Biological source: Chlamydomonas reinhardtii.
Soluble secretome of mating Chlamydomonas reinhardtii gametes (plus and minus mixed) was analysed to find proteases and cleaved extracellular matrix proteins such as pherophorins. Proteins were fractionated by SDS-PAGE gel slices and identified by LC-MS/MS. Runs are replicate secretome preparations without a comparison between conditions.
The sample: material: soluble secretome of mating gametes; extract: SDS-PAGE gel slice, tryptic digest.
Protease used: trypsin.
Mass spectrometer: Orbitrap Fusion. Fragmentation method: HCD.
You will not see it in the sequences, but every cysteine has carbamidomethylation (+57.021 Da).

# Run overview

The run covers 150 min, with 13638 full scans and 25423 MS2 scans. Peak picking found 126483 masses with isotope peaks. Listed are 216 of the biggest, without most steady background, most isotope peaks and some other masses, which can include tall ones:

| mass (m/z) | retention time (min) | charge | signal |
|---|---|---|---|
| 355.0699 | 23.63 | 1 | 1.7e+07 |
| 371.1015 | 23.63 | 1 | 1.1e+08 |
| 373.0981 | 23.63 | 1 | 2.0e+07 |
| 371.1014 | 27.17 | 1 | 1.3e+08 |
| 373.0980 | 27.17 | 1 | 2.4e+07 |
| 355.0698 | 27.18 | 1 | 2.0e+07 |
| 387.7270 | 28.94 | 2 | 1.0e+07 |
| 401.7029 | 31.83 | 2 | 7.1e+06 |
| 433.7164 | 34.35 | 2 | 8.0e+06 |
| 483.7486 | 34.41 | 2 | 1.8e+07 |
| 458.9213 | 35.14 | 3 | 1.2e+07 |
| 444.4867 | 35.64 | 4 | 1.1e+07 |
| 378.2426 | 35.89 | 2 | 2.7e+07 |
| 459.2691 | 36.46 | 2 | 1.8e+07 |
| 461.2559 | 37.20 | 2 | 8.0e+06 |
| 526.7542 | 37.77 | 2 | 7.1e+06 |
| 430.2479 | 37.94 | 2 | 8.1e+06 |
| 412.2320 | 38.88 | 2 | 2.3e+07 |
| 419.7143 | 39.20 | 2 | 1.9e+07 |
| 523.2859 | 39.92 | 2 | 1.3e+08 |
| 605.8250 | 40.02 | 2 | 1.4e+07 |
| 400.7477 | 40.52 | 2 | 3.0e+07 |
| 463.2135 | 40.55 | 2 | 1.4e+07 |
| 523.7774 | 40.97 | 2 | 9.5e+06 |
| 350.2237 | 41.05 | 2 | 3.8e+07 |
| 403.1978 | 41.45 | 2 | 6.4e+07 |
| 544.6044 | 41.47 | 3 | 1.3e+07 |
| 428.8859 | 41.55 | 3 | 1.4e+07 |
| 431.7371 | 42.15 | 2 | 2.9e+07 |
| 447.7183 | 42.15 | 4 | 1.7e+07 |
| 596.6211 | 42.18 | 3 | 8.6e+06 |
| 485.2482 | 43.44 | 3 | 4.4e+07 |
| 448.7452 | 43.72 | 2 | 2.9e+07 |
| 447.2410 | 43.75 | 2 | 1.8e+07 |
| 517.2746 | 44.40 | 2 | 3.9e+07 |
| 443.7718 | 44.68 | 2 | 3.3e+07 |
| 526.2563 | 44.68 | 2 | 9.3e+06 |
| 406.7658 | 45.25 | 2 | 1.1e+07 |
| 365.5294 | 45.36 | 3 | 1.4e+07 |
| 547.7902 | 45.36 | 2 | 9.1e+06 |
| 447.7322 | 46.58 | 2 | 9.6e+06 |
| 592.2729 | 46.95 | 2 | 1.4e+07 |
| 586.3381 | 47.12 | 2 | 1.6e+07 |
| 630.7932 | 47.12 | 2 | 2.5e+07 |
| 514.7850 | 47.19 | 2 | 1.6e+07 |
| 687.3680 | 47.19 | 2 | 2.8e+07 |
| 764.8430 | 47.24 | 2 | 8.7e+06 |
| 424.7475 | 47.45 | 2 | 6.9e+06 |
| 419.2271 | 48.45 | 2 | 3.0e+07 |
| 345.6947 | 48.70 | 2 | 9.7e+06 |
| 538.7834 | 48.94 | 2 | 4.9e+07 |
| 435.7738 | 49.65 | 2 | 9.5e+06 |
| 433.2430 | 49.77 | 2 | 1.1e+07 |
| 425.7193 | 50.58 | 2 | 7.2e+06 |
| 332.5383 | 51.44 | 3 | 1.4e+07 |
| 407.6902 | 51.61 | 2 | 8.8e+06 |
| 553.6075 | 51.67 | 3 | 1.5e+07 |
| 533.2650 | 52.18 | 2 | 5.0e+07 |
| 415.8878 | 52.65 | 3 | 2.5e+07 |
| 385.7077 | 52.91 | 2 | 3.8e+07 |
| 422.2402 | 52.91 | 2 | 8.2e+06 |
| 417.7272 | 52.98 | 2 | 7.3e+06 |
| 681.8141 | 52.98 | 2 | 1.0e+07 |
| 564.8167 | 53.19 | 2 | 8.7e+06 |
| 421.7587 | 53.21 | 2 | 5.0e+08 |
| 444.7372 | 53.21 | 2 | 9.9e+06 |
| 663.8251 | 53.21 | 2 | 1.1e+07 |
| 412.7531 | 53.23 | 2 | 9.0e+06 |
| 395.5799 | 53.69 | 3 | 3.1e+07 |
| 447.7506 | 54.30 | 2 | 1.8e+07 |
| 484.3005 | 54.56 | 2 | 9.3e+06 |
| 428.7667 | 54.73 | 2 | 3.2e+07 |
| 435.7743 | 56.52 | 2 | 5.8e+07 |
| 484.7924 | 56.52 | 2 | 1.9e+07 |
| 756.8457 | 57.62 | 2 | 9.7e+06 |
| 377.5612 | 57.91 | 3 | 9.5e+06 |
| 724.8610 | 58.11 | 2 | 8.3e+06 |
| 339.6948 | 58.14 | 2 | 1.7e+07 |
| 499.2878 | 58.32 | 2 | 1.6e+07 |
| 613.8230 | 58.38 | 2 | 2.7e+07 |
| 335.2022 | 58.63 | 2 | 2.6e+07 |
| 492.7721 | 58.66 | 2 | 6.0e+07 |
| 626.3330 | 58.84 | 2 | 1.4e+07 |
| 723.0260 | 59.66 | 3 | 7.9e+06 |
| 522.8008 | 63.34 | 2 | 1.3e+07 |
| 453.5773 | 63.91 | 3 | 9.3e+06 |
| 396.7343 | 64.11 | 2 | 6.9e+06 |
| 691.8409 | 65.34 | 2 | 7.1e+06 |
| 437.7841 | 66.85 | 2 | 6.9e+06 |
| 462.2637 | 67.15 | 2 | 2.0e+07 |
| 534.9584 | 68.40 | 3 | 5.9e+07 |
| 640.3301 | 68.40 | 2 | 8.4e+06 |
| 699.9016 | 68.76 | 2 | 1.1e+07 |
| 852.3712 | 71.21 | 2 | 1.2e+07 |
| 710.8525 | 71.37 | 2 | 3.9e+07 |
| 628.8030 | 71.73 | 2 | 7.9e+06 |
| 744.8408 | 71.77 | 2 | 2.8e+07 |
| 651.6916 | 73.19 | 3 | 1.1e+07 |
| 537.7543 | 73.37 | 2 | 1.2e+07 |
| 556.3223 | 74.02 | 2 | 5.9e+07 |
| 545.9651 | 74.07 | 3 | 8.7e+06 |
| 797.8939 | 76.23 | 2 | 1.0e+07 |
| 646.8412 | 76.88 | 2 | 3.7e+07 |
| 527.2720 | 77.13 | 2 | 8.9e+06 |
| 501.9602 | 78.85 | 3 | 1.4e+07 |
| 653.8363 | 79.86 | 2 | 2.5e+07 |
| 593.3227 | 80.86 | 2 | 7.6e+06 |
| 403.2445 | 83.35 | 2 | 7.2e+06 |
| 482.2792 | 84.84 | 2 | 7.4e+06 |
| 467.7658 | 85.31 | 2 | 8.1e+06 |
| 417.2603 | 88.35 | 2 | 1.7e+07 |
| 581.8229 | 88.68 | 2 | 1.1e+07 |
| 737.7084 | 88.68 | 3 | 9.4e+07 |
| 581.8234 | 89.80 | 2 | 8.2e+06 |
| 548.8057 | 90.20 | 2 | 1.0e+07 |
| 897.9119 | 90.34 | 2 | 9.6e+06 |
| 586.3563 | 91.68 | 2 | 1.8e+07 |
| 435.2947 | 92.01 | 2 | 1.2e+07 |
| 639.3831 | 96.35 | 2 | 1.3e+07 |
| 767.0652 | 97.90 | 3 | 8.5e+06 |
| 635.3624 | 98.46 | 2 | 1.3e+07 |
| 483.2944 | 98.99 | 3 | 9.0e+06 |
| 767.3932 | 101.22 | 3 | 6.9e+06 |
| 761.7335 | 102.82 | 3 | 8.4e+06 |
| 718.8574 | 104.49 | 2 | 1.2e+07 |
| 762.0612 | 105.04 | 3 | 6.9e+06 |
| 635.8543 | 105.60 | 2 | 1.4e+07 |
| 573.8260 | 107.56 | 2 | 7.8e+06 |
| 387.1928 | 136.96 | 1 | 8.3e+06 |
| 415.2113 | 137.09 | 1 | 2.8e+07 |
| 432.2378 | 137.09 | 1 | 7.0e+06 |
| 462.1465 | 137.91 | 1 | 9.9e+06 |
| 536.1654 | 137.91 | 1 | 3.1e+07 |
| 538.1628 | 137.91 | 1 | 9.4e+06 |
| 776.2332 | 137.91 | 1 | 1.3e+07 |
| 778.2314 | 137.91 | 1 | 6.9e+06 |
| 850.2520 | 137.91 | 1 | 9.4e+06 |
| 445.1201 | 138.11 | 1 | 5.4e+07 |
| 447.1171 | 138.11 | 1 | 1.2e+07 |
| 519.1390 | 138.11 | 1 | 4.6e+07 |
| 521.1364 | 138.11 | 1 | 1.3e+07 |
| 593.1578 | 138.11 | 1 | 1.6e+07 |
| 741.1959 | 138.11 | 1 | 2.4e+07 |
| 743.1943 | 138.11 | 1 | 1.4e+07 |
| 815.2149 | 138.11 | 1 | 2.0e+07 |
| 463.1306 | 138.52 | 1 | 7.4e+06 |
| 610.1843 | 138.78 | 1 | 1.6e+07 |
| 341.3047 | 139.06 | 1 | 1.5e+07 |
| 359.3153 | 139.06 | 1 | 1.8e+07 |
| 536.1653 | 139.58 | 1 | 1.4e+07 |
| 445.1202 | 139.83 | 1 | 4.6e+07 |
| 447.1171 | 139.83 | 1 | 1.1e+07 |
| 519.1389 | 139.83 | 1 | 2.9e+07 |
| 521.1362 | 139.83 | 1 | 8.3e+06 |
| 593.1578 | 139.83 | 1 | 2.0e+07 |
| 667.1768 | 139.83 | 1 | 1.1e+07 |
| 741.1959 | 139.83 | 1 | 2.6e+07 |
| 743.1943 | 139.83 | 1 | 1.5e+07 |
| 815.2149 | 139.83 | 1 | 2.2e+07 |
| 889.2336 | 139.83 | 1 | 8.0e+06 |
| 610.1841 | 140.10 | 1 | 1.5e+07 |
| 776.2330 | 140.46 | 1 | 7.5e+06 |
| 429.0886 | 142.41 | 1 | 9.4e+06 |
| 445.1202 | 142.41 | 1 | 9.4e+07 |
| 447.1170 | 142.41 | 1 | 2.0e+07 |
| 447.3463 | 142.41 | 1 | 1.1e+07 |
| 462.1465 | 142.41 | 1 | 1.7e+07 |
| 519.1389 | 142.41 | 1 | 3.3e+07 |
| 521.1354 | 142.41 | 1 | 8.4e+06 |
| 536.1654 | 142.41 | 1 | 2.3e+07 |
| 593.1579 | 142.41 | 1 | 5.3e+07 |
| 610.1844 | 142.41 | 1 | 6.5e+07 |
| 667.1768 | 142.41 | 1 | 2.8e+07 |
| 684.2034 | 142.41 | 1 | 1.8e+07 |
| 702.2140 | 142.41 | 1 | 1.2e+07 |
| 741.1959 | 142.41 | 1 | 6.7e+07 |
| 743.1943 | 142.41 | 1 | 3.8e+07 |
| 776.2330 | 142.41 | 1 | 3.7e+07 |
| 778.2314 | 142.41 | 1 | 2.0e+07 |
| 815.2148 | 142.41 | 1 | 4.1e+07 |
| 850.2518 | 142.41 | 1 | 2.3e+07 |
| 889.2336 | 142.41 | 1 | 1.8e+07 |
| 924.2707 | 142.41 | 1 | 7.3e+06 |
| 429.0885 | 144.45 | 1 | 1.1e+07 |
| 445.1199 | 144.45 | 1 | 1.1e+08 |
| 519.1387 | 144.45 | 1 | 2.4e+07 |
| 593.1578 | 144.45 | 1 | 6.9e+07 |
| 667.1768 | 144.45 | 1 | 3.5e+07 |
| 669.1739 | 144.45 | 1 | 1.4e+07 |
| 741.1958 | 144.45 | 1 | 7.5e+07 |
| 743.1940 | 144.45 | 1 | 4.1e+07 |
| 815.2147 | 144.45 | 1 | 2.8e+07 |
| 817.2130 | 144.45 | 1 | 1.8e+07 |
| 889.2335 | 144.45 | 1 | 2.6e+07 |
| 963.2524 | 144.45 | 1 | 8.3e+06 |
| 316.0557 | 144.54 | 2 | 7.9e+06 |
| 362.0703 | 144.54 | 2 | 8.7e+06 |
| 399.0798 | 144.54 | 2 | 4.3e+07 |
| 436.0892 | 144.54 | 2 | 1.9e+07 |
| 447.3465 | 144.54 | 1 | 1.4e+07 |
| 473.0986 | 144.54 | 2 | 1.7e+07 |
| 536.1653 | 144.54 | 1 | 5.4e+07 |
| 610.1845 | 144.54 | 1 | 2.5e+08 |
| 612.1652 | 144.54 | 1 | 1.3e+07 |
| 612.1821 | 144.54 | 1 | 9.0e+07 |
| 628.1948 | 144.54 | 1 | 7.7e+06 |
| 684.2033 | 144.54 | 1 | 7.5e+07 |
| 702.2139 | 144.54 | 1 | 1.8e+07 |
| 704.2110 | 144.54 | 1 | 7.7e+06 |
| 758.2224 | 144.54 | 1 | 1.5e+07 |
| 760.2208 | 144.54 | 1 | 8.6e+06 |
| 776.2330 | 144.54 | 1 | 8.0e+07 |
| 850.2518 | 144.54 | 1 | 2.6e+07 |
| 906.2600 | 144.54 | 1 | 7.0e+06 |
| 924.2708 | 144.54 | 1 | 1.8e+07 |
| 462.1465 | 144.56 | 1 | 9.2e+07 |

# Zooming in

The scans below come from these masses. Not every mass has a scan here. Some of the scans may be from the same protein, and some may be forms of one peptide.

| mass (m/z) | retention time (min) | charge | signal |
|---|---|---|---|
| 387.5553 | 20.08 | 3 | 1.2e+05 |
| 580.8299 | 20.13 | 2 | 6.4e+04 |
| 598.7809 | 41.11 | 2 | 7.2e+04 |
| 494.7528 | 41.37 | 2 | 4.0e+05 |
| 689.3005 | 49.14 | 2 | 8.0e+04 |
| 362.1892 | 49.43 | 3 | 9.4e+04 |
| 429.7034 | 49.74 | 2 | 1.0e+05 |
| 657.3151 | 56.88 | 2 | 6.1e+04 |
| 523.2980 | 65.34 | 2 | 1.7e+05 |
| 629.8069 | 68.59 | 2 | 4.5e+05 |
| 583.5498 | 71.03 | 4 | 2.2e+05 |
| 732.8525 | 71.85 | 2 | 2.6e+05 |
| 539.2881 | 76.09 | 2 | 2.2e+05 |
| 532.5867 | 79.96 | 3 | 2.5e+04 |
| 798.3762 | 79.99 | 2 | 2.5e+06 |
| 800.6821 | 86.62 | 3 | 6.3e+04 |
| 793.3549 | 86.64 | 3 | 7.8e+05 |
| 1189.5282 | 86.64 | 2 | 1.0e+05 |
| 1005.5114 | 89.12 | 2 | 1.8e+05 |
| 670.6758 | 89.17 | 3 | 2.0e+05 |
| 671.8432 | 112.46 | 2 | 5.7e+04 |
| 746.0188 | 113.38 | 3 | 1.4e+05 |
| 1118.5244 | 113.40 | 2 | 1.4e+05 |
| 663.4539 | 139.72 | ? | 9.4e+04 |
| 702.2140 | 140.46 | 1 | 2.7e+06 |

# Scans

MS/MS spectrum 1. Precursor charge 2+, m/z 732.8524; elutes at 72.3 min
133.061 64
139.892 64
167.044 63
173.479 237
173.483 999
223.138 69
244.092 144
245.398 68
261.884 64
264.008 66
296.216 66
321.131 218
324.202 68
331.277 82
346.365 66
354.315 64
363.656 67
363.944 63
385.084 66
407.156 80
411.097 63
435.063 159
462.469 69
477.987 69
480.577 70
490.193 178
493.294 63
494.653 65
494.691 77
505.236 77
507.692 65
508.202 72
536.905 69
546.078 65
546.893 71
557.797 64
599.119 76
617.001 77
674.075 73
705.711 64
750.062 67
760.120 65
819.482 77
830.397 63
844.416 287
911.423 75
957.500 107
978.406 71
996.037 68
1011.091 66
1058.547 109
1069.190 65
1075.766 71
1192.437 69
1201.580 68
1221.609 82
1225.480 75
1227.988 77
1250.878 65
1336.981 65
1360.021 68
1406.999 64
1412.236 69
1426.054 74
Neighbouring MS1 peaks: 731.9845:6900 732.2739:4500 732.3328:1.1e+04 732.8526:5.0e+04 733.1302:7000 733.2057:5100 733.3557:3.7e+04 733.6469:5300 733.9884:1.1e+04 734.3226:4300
Best hit: DQYTLLPETNDR, fairly high
Annotation:
- b2, 244.09
- b3, 407.16
- b4-H2O, 490.19
- y4, 505.24
- b4, 508.20
- y7, 844.42
- y8, 957.50
- y9, 1058.55
- y10, 1221.61

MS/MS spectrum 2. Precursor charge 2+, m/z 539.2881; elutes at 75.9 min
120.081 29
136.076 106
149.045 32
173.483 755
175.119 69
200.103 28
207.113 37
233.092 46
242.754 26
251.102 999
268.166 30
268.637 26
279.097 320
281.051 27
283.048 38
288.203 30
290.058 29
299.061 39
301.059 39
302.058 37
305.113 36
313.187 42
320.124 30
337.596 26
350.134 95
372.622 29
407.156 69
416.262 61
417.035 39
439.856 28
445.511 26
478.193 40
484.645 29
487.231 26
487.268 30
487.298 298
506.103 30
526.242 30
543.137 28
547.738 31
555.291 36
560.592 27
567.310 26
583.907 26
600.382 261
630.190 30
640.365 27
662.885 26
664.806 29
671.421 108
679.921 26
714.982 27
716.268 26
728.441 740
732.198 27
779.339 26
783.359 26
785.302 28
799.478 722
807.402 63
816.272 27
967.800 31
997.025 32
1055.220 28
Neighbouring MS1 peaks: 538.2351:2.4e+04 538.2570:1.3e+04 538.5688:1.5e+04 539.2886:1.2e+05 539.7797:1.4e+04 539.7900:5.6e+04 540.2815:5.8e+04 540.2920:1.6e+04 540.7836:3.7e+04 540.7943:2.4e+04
Best hit: DYAGALAQLR, high
Annotation:
- Y immonium, 136.08
- y1, 175.12
- int AQ, 200.10
- a2, 251.10
- b2, 279.10
- y2, 288.20
- int LAQ, 313.19
- b3, 350.13
- b4, 407.16
- y3, 416.26
- b5, 478.19
- y4, 487.30
- y5, 600.38
- y6, 671.42
- y7, 728.44
- y8, 799.48

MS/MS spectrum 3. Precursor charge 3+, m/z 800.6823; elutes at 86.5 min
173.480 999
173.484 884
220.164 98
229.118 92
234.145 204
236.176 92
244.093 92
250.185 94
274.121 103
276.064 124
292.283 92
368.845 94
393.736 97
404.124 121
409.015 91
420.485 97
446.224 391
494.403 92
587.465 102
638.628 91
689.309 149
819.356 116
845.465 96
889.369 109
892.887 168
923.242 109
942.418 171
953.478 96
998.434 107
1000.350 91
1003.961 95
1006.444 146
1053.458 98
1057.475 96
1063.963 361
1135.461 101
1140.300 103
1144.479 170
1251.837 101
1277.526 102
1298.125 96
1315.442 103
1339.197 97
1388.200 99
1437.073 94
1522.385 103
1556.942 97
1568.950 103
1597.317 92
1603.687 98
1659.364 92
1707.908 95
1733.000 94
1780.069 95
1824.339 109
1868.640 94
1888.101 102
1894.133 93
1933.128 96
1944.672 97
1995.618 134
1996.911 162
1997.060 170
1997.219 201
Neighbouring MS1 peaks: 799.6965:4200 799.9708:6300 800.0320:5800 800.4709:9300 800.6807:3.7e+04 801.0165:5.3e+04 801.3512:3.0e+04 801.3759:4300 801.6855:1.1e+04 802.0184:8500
Best hit: ICDQVSDAVLDACLEQDPDSK with a sodium ion in place of a proton (+21.982 Da) (unlocalised), low
Annotation:
- y2, 234.15
- b2, 274.12
- int CDQ, 404.12
- y4, 446.22
- y6, 689.31
- y16^2+, 892.89
- y17^2+, 942.42
- y18^2+, 1006.44
- y19^2+, 1063.96
- y20-NH3^2+, 1135.46
- y10-H2O, 1144.48
- y11, 1277.53

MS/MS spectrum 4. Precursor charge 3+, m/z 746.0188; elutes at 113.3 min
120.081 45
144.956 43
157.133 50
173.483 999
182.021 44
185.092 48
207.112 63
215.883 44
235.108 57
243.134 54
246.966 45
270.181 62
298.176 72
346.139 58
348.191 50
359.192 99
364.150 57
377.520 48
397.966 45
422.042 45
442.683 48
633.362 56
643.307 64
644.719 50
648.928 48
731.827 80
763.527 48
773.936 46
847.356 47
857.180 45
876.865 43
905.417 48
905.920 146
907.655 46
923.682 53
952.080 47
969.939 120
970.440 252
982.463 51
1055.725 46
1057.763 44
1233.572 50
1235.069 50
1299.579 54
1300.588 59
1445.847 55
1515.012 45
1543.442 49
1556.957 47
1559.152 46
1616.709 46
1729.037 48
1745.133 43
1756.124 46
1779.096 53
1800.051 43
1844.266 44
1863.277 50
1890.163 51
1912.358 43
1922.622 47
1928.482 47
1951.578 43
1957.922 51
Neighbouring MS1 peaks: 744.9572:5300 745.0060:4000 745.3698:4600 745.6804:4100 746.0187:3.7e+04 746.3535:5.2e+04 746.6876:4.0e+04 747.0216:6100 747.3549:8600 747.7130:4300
Best hit: [Acetyl]-AALESFLYTSESVNEGHPDK, fairly high
Annotation:
- F immonium, 120.08
- b2, 185.09
- a3, 270.18
- b3, 298.18
- y3, 359.19
- b6-H2O, 643.31
- y13^2+, 731.83
- y16^2+, 905.42
- y17^2+, 969.94
- y17^2+ iso1, 970.44
- y9, 982.46
- y12, 1299.58
- y12 iso1, 1300.59

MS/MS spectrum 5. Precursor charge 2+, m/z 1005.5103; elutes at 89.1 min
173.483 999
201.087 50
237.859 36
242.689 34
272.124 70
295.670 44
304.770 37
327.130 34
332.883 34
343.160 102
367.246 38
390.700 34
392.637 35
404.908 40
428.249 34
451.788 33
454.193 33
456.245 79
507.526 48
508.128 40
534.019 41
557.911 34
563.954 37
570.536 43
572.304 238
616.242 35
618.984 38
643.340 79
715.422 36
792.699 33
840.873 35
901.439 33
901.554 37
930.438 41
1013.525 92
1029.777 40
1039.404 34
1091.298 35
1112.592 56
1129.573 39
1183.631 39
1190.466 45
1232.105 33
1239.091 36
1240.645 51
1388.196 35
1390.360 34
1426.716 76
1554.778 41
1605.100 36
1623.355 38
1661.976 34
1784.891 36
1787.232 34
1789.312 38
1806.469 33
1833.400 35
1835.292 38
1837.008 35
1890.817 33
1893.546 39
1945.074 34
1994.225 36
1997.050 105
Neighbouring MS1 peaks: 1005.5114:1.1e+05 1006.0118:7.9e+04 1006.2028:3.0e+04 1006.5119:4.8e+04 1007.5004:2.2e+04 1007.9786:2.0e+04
Best hit: AEAALQDAGAVLEQAPDNVK, high
Annotation:
- b2, 201.09
- b3, 272.12
- int PDN, 327.13
- b4, 343.16
- a5, 428.25
- b5, 456.25
- y5, 572.30
- y6, 643.34
- y9, 1013.53
- y10, 1112.59
- y11, 1183.63
- y12, 1240.65
- y14, 1426.72
- y15, 1554.78

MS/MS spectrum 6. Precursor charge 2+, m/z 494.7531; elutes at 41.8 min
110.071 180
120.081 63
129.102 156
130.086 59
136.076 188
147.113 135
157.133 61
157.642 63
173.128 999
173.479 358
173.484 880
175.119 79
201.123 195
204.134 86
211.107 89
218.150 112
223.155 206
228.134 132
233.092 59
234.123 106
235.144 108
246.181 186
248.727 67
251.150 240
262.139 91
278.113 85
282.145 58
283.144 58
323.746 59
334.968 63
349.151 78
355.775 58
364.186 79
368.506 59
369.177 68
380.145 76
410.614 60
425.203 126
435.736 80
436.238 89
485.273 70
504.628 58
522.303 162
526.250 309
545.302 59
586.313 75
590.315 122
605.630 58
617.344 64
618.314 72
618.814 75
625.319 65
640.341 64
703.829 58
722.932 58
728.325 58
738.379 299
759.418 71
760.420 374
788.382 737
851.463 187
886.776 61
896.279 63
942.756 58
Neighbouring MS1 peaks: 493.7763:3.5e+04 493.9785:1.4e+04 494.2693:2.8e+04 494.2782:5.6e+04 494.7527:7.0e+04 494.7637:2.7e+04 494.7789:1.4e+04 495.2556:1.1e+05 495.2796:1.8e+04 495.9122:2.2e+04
Best hit: TVYVTYDK, high
Annotation:
- y1-H2O, 129.10
- y1-NH3, 130.09
- Y immonium, 136.08
- y1, 147.11
- a2, 173.13
- b2, 201.12
- y2, 262.14
- b3, 364.19
- int TYD, 380.15
- y3, 425.20
- y4, 526.25
- y5, 625.32
- y6, 788.38

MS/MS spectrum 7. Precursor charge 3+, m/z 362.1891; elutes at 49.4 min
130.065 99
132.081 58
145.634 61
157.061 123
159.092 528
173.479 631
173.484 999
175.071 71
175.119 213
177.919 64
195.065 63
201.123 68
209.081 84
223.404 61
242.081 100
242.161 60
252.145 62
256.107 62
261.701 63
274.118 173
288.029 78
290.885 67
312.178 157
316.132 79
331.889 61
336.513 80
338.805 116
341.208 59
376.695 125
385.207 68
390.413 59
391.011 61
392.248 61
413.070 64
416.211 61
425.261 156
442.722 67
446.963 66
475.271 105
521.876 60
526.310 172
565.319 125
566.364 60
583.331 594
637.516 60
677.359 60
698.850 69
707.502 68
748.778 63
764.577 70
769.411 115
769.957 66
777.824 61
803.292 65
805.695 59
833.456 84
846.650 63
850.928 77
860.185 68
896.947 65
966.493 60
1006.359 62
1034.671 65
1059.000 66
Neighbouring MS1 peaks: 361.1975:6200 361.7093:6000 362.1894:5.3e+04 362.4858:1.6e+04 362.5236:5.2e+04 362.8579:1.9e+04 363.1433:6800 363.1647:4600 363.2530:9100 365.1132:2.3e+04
Best hit: LSDWGTIHR, high
Annotation:
- W immonium, 159.09
- y1, 175.12
- b2, 201.12
- y2, 312.18
- y6-NH3^2+, 376.70
- y6^2+, 385.21
- y3, 425.26
- y7^2+, 442.72
- y4, 526.31
- y5-H2O, 565.32
- y5, 583.33
- y6, 769.41

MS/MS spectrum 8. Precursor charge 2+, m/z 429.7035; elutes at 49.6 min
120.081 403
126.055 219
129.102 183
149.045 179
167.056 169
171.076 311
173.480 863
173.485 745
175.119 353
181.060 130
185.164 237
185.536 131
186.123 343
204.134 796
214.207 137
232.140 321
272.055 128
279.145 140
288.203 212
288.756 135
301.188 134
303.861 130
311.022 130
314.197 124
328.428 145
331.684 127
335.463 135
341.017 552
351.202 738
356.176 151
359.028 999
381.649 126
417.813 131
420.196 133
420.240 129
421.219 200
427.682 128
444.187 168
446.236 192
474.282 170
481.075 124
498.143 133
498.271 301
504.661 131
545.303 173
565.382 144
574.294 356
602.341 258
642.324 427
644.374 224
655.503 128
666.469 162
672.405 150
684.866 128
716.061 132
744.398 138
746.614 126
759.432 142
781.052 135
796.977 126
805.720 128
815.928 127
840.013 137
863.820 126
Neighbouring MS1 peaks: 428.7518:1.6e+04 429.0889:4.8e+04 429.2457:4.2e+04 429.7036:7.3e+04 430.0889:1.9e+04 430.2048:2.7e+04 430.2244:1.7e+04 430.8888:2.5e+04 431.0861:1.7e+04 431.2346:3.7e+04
Best hit: ESGSFFGK, high
Annotation:
- F immonium, 120.08
- y1-H2O, 129.10
- y2-H2O, 186.12
- y2, 204.13
- y3, 351.20
- y7-H2O^2+, 356.18
- y4, 498.27
- y6, 642.32

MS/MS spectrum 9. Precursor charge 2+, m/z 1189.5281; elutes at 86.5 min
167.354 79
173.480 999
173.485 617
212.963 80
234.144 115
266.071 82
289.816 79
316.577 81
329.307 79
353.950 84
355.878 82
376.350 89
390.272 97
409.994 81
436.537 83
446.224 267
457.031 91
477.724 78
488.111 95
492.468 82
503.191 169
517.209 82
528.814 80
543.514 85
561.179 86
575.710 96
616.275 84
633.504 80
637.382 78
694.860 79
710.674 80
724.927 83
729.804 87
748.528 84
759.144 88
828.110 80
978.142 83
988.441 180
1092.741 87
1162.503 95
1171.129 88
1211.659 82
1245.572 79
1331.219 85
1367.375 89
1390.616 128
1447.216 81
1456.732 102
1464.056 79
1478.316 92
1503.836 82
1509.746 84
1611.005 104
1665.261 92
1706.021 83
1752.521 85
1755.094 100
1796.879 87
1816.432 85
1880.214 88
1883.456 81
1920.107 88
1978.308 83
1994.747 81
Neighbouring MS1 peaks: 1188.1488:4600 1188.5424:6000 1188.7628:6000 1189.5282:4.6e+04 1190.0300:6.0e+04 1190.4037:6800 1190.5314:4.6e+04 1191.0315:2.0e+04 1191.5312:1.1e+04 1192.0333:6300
Best hit: ICDQVSDAVLDACLEQDPDSK, fairly high
Annotation:
- y2, 234.14
- y4, 446.22
- b4, 517.21
- b5, 616.28
- b9, 988.44
- y10, 1162.50
- y12, 1390.62

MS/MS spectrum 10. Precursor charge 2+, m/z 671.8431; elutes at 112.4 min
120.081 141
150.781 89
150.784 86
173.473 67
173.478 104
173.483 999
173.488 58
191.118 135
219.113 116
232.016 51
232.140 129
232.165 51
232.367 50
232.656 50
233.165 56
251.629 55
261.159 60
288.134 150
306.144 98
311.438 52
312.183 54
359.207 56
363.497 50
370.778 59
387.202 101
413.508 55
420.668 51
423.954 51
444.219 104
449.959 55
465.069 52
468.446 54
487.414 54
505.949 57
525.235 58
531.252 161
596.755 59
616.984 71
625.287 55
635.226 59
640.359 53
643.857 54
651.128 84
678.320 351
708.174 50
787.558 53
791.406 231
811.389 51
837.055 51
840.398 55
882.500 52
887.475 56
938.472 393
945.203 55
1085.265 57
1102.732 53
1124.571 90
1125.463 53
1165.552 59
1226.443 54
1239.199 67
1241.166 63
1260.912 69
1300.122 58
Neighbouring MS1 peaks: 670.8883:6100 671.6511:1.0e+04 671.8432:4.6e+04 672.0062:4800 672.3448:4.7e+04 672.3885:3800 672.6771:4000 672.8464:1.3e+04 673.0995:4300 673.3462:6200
Best hit: AFSVFLFSPDGR, high
Annotation:
- F immonium, 120.08
- a2, 191.12
- b2, 219.11
- y2, 232.14
- b3-H2O, 288.13
- b3, 306.14
- b4-H2O, 387.20
- y4, 444.22
- y5, 531.25
- y6, 678.32
- y7, 791.41
- y8, 938.47
- y10, 1124.57

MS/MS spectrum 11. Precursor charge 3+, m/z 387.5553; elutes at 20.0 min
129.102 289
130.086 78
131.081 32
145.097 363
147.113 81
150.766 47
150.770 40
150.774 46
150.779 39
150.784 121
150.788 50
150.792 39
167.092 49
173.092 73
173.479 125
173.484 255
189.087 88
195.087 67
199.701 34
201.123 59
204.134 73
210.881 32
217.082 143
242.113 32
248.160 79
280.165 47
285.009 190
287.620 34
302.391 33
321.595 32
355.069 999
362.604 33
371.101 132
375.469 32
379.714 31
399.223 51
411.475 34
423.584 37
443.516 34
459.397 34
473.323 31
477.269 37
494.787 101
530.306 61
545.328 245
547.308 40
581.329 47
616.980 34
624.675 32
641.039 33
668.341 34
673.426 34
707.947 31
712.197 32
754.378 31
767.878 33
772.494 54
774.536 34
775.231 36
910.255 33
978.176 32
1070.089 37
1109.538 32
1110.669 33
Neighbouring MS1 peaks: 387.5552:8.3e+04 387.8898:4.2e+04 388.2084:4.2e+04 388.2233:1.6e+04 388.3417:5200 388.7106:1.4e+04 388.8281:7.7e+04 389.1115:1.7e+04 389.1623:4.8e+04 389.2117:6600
Best hit: TASEVKPTVTK, high
Annotation:
- y1-H2O, 129.10
- y1-NH3, 130.09
- a2, 145.10
- y1, 147.11
- b2, 173.09
- b3-H2O, 242.11
- y2, 248.16
- int PTVT, 399.22
- y9^2+, 494.79
- y10^2+, 530.31
- y5, 545.33
- y6, 673.43
- y7, 772.49

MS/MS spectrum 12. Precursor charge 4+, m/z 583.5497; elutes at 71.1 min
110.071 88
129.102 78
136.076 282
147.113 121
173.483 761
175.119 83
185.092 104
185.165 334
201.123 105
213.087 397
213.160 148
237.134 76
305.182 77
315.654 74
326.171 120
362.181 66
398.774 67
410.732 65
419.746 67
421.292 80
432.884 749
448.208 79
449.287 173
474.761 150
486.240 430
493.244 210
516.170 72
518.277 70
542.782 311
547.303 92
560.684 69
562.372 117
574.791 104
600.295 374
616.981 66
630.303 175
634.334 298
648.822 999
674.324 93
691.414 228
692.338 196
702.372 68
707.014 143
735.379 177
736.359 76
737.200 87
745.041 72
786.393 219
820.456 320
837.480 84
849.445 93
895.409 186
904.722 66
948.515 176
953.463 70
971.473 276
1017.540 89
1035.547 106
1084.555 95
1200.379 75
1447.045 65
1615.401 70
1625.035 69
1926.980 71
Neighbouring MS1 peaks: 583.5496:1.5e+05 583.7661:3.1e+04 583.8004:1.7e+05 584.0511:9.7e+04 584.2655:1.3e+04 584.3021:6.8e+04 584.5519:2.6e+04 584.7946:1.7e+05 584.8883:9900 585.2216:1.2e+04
Best hit: VLVHIEEQSPDIGQGVHGMGTK, high
Annotation:
- H immonium, 110.07
- y1-H2O, 129.10
- y1, 147.11
- int SP, 185.09
- a2, 185.17
- int PD, 213.09
- b2, 213.16
- int VH, 237.13
- y3, 305.18
- y6^2+, 315.65
- int PDI, 326.17
- b7^2+, 410.73
- a4, 421.29
- y13^3+, 432.88
- b4, 449.29
- b8^2+, 474.76
- y10^2+, 486.24
- y5, 493.24
- b9^2+, 518.28
- y11^2+, 542.78
- b5, 562.37
- y12^2+, 600.30
- y6, 630.30
- y13^2+, 648.82
- b6, 691.41
- y14^2+, 692.34
- y20^3+, 707.01
- y8, 786.39
- b7, 820.46
- b8, 948.52
- y10-H2O, 953.46
- y10, 971.47
- b9-H2O, 1017.54
- b9, 1035.55
- y11, 1084.56

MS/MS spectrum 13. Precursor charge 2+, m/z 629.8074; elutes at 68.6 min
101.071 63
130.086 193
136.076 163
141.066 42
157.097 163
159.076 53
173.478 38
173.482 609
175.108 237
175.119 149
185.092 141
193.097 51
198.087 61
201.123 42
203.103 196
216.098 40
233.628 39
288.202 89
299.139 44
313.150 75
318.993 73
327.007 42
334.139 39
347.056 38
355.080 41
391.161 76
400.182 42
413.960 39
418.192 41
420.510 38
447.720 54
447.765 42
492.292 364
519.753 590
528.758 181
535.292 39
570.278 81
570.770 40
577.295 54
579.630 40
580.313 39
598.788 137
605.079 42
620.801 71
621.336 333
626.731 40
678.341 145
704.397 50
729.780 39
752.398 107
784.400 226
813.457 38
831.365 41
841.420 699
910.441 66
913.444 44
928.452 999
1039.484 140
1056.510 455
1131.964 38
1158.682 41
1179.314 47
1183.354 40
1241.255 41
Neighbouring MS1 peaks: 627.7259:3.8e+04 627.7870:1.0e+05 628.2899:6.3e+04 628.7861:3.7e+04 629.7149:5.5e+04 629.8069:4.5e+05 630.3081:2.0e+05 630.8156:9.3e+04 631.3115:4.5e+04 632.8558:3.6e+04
Best hit: TTQSGYEGFLR, high
Annotation:
- Q immonium, 101.07
- Y immonium, 136.08
- a2, 175.11
- y1, 175.12
- b2-H2O, 185.09
- int QS-H2O, 198.09
- b2, 203.10
- int QS, 216.10
- y2, 288.20
- b3-H2O, 313.15
- int EGF, 334.14
- b4-H2O, 400.18
- b4, 418.19
- y4, 492.29
- y9-H2O^2+, 519.75
- y9^2+, 528.76
- y10-H2O^2+, 570.28
- y10-NH3^2+, 570.77
- precursor-H2O^2+, 620.80
- y5, 621.34
- y6, 784.40
- y7, 841.42
- y8-H2O, 910.44
- y8, 928.45
- y9-NH3, 1039.48
- y9, 1056.51

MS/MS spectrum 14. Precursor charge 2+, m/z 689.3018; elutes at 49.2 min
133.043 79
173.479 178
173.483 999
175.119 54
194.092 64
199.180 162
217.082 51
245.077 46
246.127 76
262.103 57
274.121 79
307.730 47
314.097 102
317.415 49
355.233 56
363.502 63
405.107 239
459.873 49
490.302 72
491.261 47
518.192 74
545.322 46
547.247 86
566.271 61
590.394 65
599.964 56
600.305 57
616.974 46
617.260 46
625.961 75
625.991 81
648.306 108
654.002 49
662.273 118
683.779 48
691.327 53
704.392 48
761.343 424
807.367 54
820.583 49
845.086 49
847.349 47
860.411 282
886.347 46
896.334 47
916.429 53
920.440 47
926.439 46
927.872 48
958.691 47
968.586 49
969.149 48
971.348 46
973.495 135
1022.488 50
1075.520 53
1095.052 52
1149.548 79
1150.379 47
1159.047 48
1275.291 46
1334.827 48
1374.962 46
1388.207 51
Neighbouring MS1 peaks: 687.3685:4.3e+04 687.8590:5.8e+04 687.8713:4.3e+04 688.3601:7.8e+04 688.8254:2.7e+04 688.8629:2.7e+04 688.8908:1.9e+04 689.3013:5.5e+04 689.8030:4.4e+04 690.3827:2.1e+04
Best hit: DECLVVDEQDR, high
Annotation:
- C(cam) immonium, 133.04
- y1, 175.12
- a2, 217.08
- b2, 245.08
- b3, 405.11
- b4, 518.19
- y4, 547.25
- b5, 617.26
- y5, 662.27
- y6, 761.34
- y7, 860.41
- y8, 973.50

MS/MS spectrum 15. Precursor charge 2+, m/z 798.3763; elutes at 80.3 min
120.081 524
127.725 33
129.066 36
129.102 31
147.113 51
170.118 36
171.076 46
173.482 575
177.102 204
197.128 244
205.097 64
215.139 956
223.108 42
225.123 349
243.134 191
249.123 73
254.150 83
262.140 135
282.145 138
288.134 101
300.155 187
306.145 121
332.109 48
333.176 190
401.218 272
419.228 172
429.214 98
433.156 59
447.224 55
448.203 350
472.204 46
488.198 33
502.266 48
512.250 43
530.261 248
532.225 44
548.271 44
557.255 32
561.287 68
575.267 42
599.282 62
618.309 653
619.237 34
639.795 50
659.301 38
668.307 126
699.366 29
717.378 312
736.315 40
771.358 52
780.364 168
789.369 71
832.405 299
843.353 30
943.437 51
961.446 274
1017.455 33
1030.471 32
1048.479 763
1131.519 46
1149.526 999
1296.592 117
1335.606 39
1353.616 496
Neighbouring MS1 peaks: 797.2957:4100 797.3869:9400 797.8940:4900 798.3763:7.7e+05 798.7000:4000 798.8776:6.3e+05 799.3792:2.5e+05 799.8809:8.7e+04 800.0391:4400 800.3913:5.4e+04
Best hit: EIGFTSEDVGLDADK, high
Annotation:
- F immonium, 120.08
- y1-H2O, 129.10
- y1, 147.11
- int GF-CO, 177.10
- int GF, 205.10
- a2, 215.14
- b2-H2O, 225.12
- b2, 243.13
- int FT, 249.12
- y2, 262.14
- b3-H2O, 282.15
- int GFT-H2O, 288.13
- b3, 300.16
- int GFT, 306.15
- int SED, 332.11
- y3, 333.18
- a4, 419.23
- b4-H2O, 429.21
- int TSED, 433.16
- b4, 447.22
- y4, 448.20
- b5-H2O, 530.26
- b5, 548.27
- y5, 561.29
- y11^2+, 575.27
- y6, 618.31
- y12-H2O^2+, 639.80
- y13-H2O^2+, 668.31
- y7-H2O, 699.37
- y7, 717.38
- precursor-H2O^2+, 789.37
- y8, 832.41
- y9-H2O, 943.44
- y9, 961.45
- b10-H2O, 1017.46
- y10-H2O, 1030.47
- y10, 1048.48
- y11-H2O, 1131.52
- y11, 1149.53
- y12, 1296.59
- y13-H2O, 1335.61
- y13, 1353.62

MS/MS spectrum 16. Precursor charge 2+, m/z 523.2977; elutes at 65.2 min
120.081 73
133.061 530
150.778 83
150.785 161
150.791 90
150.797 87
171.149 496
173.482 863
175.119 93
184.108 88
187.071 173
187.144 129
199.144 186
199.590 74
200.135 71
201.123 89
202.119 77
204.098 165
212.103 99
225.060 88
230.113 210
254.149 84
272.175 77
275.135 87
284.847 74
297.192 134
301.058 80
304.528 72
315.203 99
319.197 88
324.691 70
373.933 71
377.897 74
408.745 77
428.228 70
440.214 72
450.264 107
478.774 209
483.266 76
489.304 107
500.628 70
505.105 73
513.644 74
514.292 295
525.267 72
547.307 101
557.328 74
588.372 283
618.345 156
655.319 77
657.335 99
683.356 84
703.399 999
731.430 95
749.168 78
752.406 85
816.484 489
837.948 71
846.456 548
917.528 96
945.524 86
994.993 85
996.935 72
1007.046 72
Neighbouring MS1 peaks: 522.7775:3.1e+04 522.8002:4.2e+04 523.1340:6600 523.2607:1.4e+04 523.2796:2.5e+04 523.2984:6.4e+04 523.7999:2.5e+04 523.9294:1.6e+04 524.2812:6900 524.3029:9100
Best hit: AGTLDVTAGLK, high
Annotation:
- a3, 202.12
- b3-H2O, 212.10
- b3, 230.11
- y8^2+, 408.75
- b5-H2O, 440.21
- y9-H2O^2+, 450.26
- y10-H2O^2+, 478.77
- y5, 489.30
- precursor-H2O^2+, 514.29
- y6, 588.37
- y7, 703.40
- y8, 816.48
- y9, 917.53
Probable co-eluting peptide: VVDLAEVTAK/2 at m/z 522.80, with b2 199.14, y3 319.20, y5 547.31, y6 618.35, y7 731.43, y8 846.46, y9 945.52

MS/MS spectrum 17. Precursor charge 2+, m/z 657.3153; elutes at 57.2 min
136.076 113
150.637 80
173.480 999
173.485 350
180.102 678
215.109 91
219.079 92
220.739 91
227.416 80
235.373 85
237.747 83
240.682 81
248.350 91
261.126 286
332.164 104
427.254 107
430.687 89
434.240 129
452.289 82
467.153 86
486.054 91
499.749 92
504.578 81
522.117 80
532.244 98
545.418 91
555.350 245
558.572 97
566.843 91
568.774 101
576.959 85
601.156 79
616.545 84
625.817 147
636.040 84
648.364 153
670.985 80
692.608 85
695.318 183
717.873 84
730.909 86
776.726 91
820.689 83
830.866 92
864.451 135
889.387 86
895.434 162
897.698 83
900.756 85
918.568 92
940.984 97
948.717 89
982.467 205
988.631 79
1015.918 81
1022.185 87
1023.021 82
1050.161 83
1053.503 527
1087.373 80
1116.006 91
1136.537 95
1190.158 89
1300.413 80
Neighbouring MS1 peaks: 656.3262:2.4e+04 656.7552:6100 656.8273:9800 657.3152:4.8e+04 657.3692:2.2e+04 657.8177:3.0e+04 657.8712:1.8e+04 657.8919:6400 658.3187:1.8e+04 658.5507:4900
Best hit: IM[Oxidation]ASTVTCTWK, high
Annotation:
- b2, 261.13
- b3, 332.16
- y3, 434.24
- y5, 695.32
- y7, 895.43
- y8, 982.47
- y9, 1053.50
- y10-CH4SO, 1136.54

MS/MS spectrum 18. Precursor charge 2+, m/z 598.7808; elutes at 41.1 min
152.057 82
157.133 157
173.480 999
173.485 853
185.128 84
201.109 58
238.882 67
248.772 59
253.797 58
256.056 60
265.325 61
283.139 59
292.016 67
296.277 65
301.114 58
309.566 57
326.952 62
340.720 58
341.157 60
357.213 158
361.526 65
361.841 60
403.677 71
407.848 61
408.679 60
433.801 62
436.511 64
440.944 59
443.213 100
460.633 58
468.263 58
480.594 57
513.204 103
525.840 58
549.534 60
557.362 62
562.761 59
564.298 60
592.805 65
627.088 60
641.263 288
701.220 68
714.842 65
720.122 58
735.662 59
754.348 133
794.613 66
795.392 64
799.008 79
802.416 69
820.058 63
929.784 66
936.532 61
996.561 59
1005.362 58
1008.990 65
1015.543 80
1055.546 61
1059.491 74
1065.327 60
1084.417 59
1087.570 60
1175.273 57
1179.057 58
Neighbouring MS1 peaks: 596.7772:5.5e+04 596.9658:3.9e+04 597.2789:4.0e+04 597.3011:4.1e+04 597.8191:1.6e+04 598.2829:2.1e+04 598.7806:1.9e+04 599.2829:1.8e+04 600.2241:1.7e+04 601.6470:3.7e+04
Best hit: ALEEIGAGDQGH, medium
Annotation:
- a2, 157.13
- b2, 185.13
- y3, 341.16
- b4, 443.21
- y5, 513.20
- y7, 641.26
- y8, 754.35

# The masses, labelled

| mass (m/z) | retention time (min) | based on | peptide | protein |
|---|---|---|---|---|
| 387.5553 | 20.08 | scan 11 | TASEVKPTVTK | Transcriptional regulatory protein (A0A2K3E242) |
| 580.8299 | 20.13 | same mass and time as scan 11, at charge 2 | TASEVKPTVTK | Transcriptional regulatory protein (A0A2K3E242) |
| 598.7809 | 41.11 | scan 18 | ALEEIGAGDQGH (uncertain) | METM, if the peptide is right |
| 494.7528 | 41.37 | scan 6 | TVYVTYDK | Uricase (A0A2K3D311) |
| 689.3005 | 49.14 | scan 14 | DECLVVDEQDR | ipiCr1 |
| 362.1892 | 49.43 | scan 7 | LSDWGTIHR | ipiCr1 |
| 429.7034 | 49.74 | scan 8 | ESGSFFGK | Tubby C-terminal domain-containing protein (A8J5Y5) |
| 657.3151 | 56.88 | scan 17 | IM[Oxidation]ASTVTCTWK | Uricase (A0A2K3D311) |
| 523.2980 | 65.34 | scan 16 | AGTLDVTAGLK | Uricase (A0A2K3D311) |
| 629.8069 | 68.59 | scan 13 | TTQSGYEGFLR | Uricase (A0A2K3D311) |
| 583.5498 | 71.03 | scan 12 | VLVHIEEQSPDIGQGVHGMGTK | METM |
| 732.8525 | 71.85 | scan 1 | DQYTLLPETNDR | Uricase (A0A2K3D311) |
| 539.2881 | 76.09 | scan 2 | DYAGALAQLR | peptidylprolyl isomerase (A8HN48) |
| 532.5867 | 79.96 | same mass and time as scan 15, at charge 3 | EIGFTSEDVGLDADK | METM |
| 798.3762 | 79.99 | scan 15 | EIGFTSEDVGLDADK | METM |
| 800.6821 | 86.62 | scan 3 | ICDQVSDAVLDACLEQDPDSK plus a sodium ion in place of a proton (+21.982 Da), site not determined (only a guess) | METM, if the peptide is right |
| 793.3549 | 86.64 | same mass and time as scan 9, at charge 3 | ICDQVSDAVLDACLEQDPDSK | METM |
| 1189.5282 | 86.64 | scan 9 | ICDQVSDAVLDACLEQDPDSK | METM |
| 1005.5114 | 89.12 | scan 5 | AEAALQDAGAVLEQAPDNVK | peptidylprolyl isomerase (A8HN48) |
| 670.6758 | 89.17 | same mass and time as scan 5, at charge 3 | AEAALQDAGAVLEQAPDNVK | peptidylprolyl isomerase (A8HN48) |
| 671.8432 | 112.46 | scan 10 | AFSVFLFSPDGR | ipiCr1 |
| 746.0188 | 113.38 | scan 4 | [Acetyl]-AALESFLYTSESVNEGHPDK | METM |
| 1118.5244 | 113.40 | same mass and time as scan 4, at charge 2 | [Acetyl]-AALESFLYTSESVNEGHPDK | METM |
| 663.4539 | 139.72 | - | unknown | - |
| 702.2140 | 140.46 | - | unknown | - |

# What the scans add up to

- Scans 1, 6, 13, 16 and 17: 5 peptides of Uricase (CHLRE_12g504950v5, A0A2K3D311). These scans cover residues 131-149 and 156-189 of its 295 residues.
- Scans 2 and 5: 2 peptides of peptidylprolyl isomerase (CHLRE_01g047700v5, A8HN48). These scans cover residues 296-315 and 329-338 of its 377 residues.
- Scans 4, 9, 12 and 15: 4 peptides of S-adenosylmethionine synthase (METM, A8HYU5). These scans cover residues 2-42, 78-92 and 95-116 of its 390 residues. Scans 3 and 18 may belong here too.
- Scans 7, 10 and 14: 3 peptides of isopentenyl-diphosphate Delta-isomerase (ipiCr1, O81691). These scans cover residues 75-85, 112-123 and 297-305 of its 307 residues.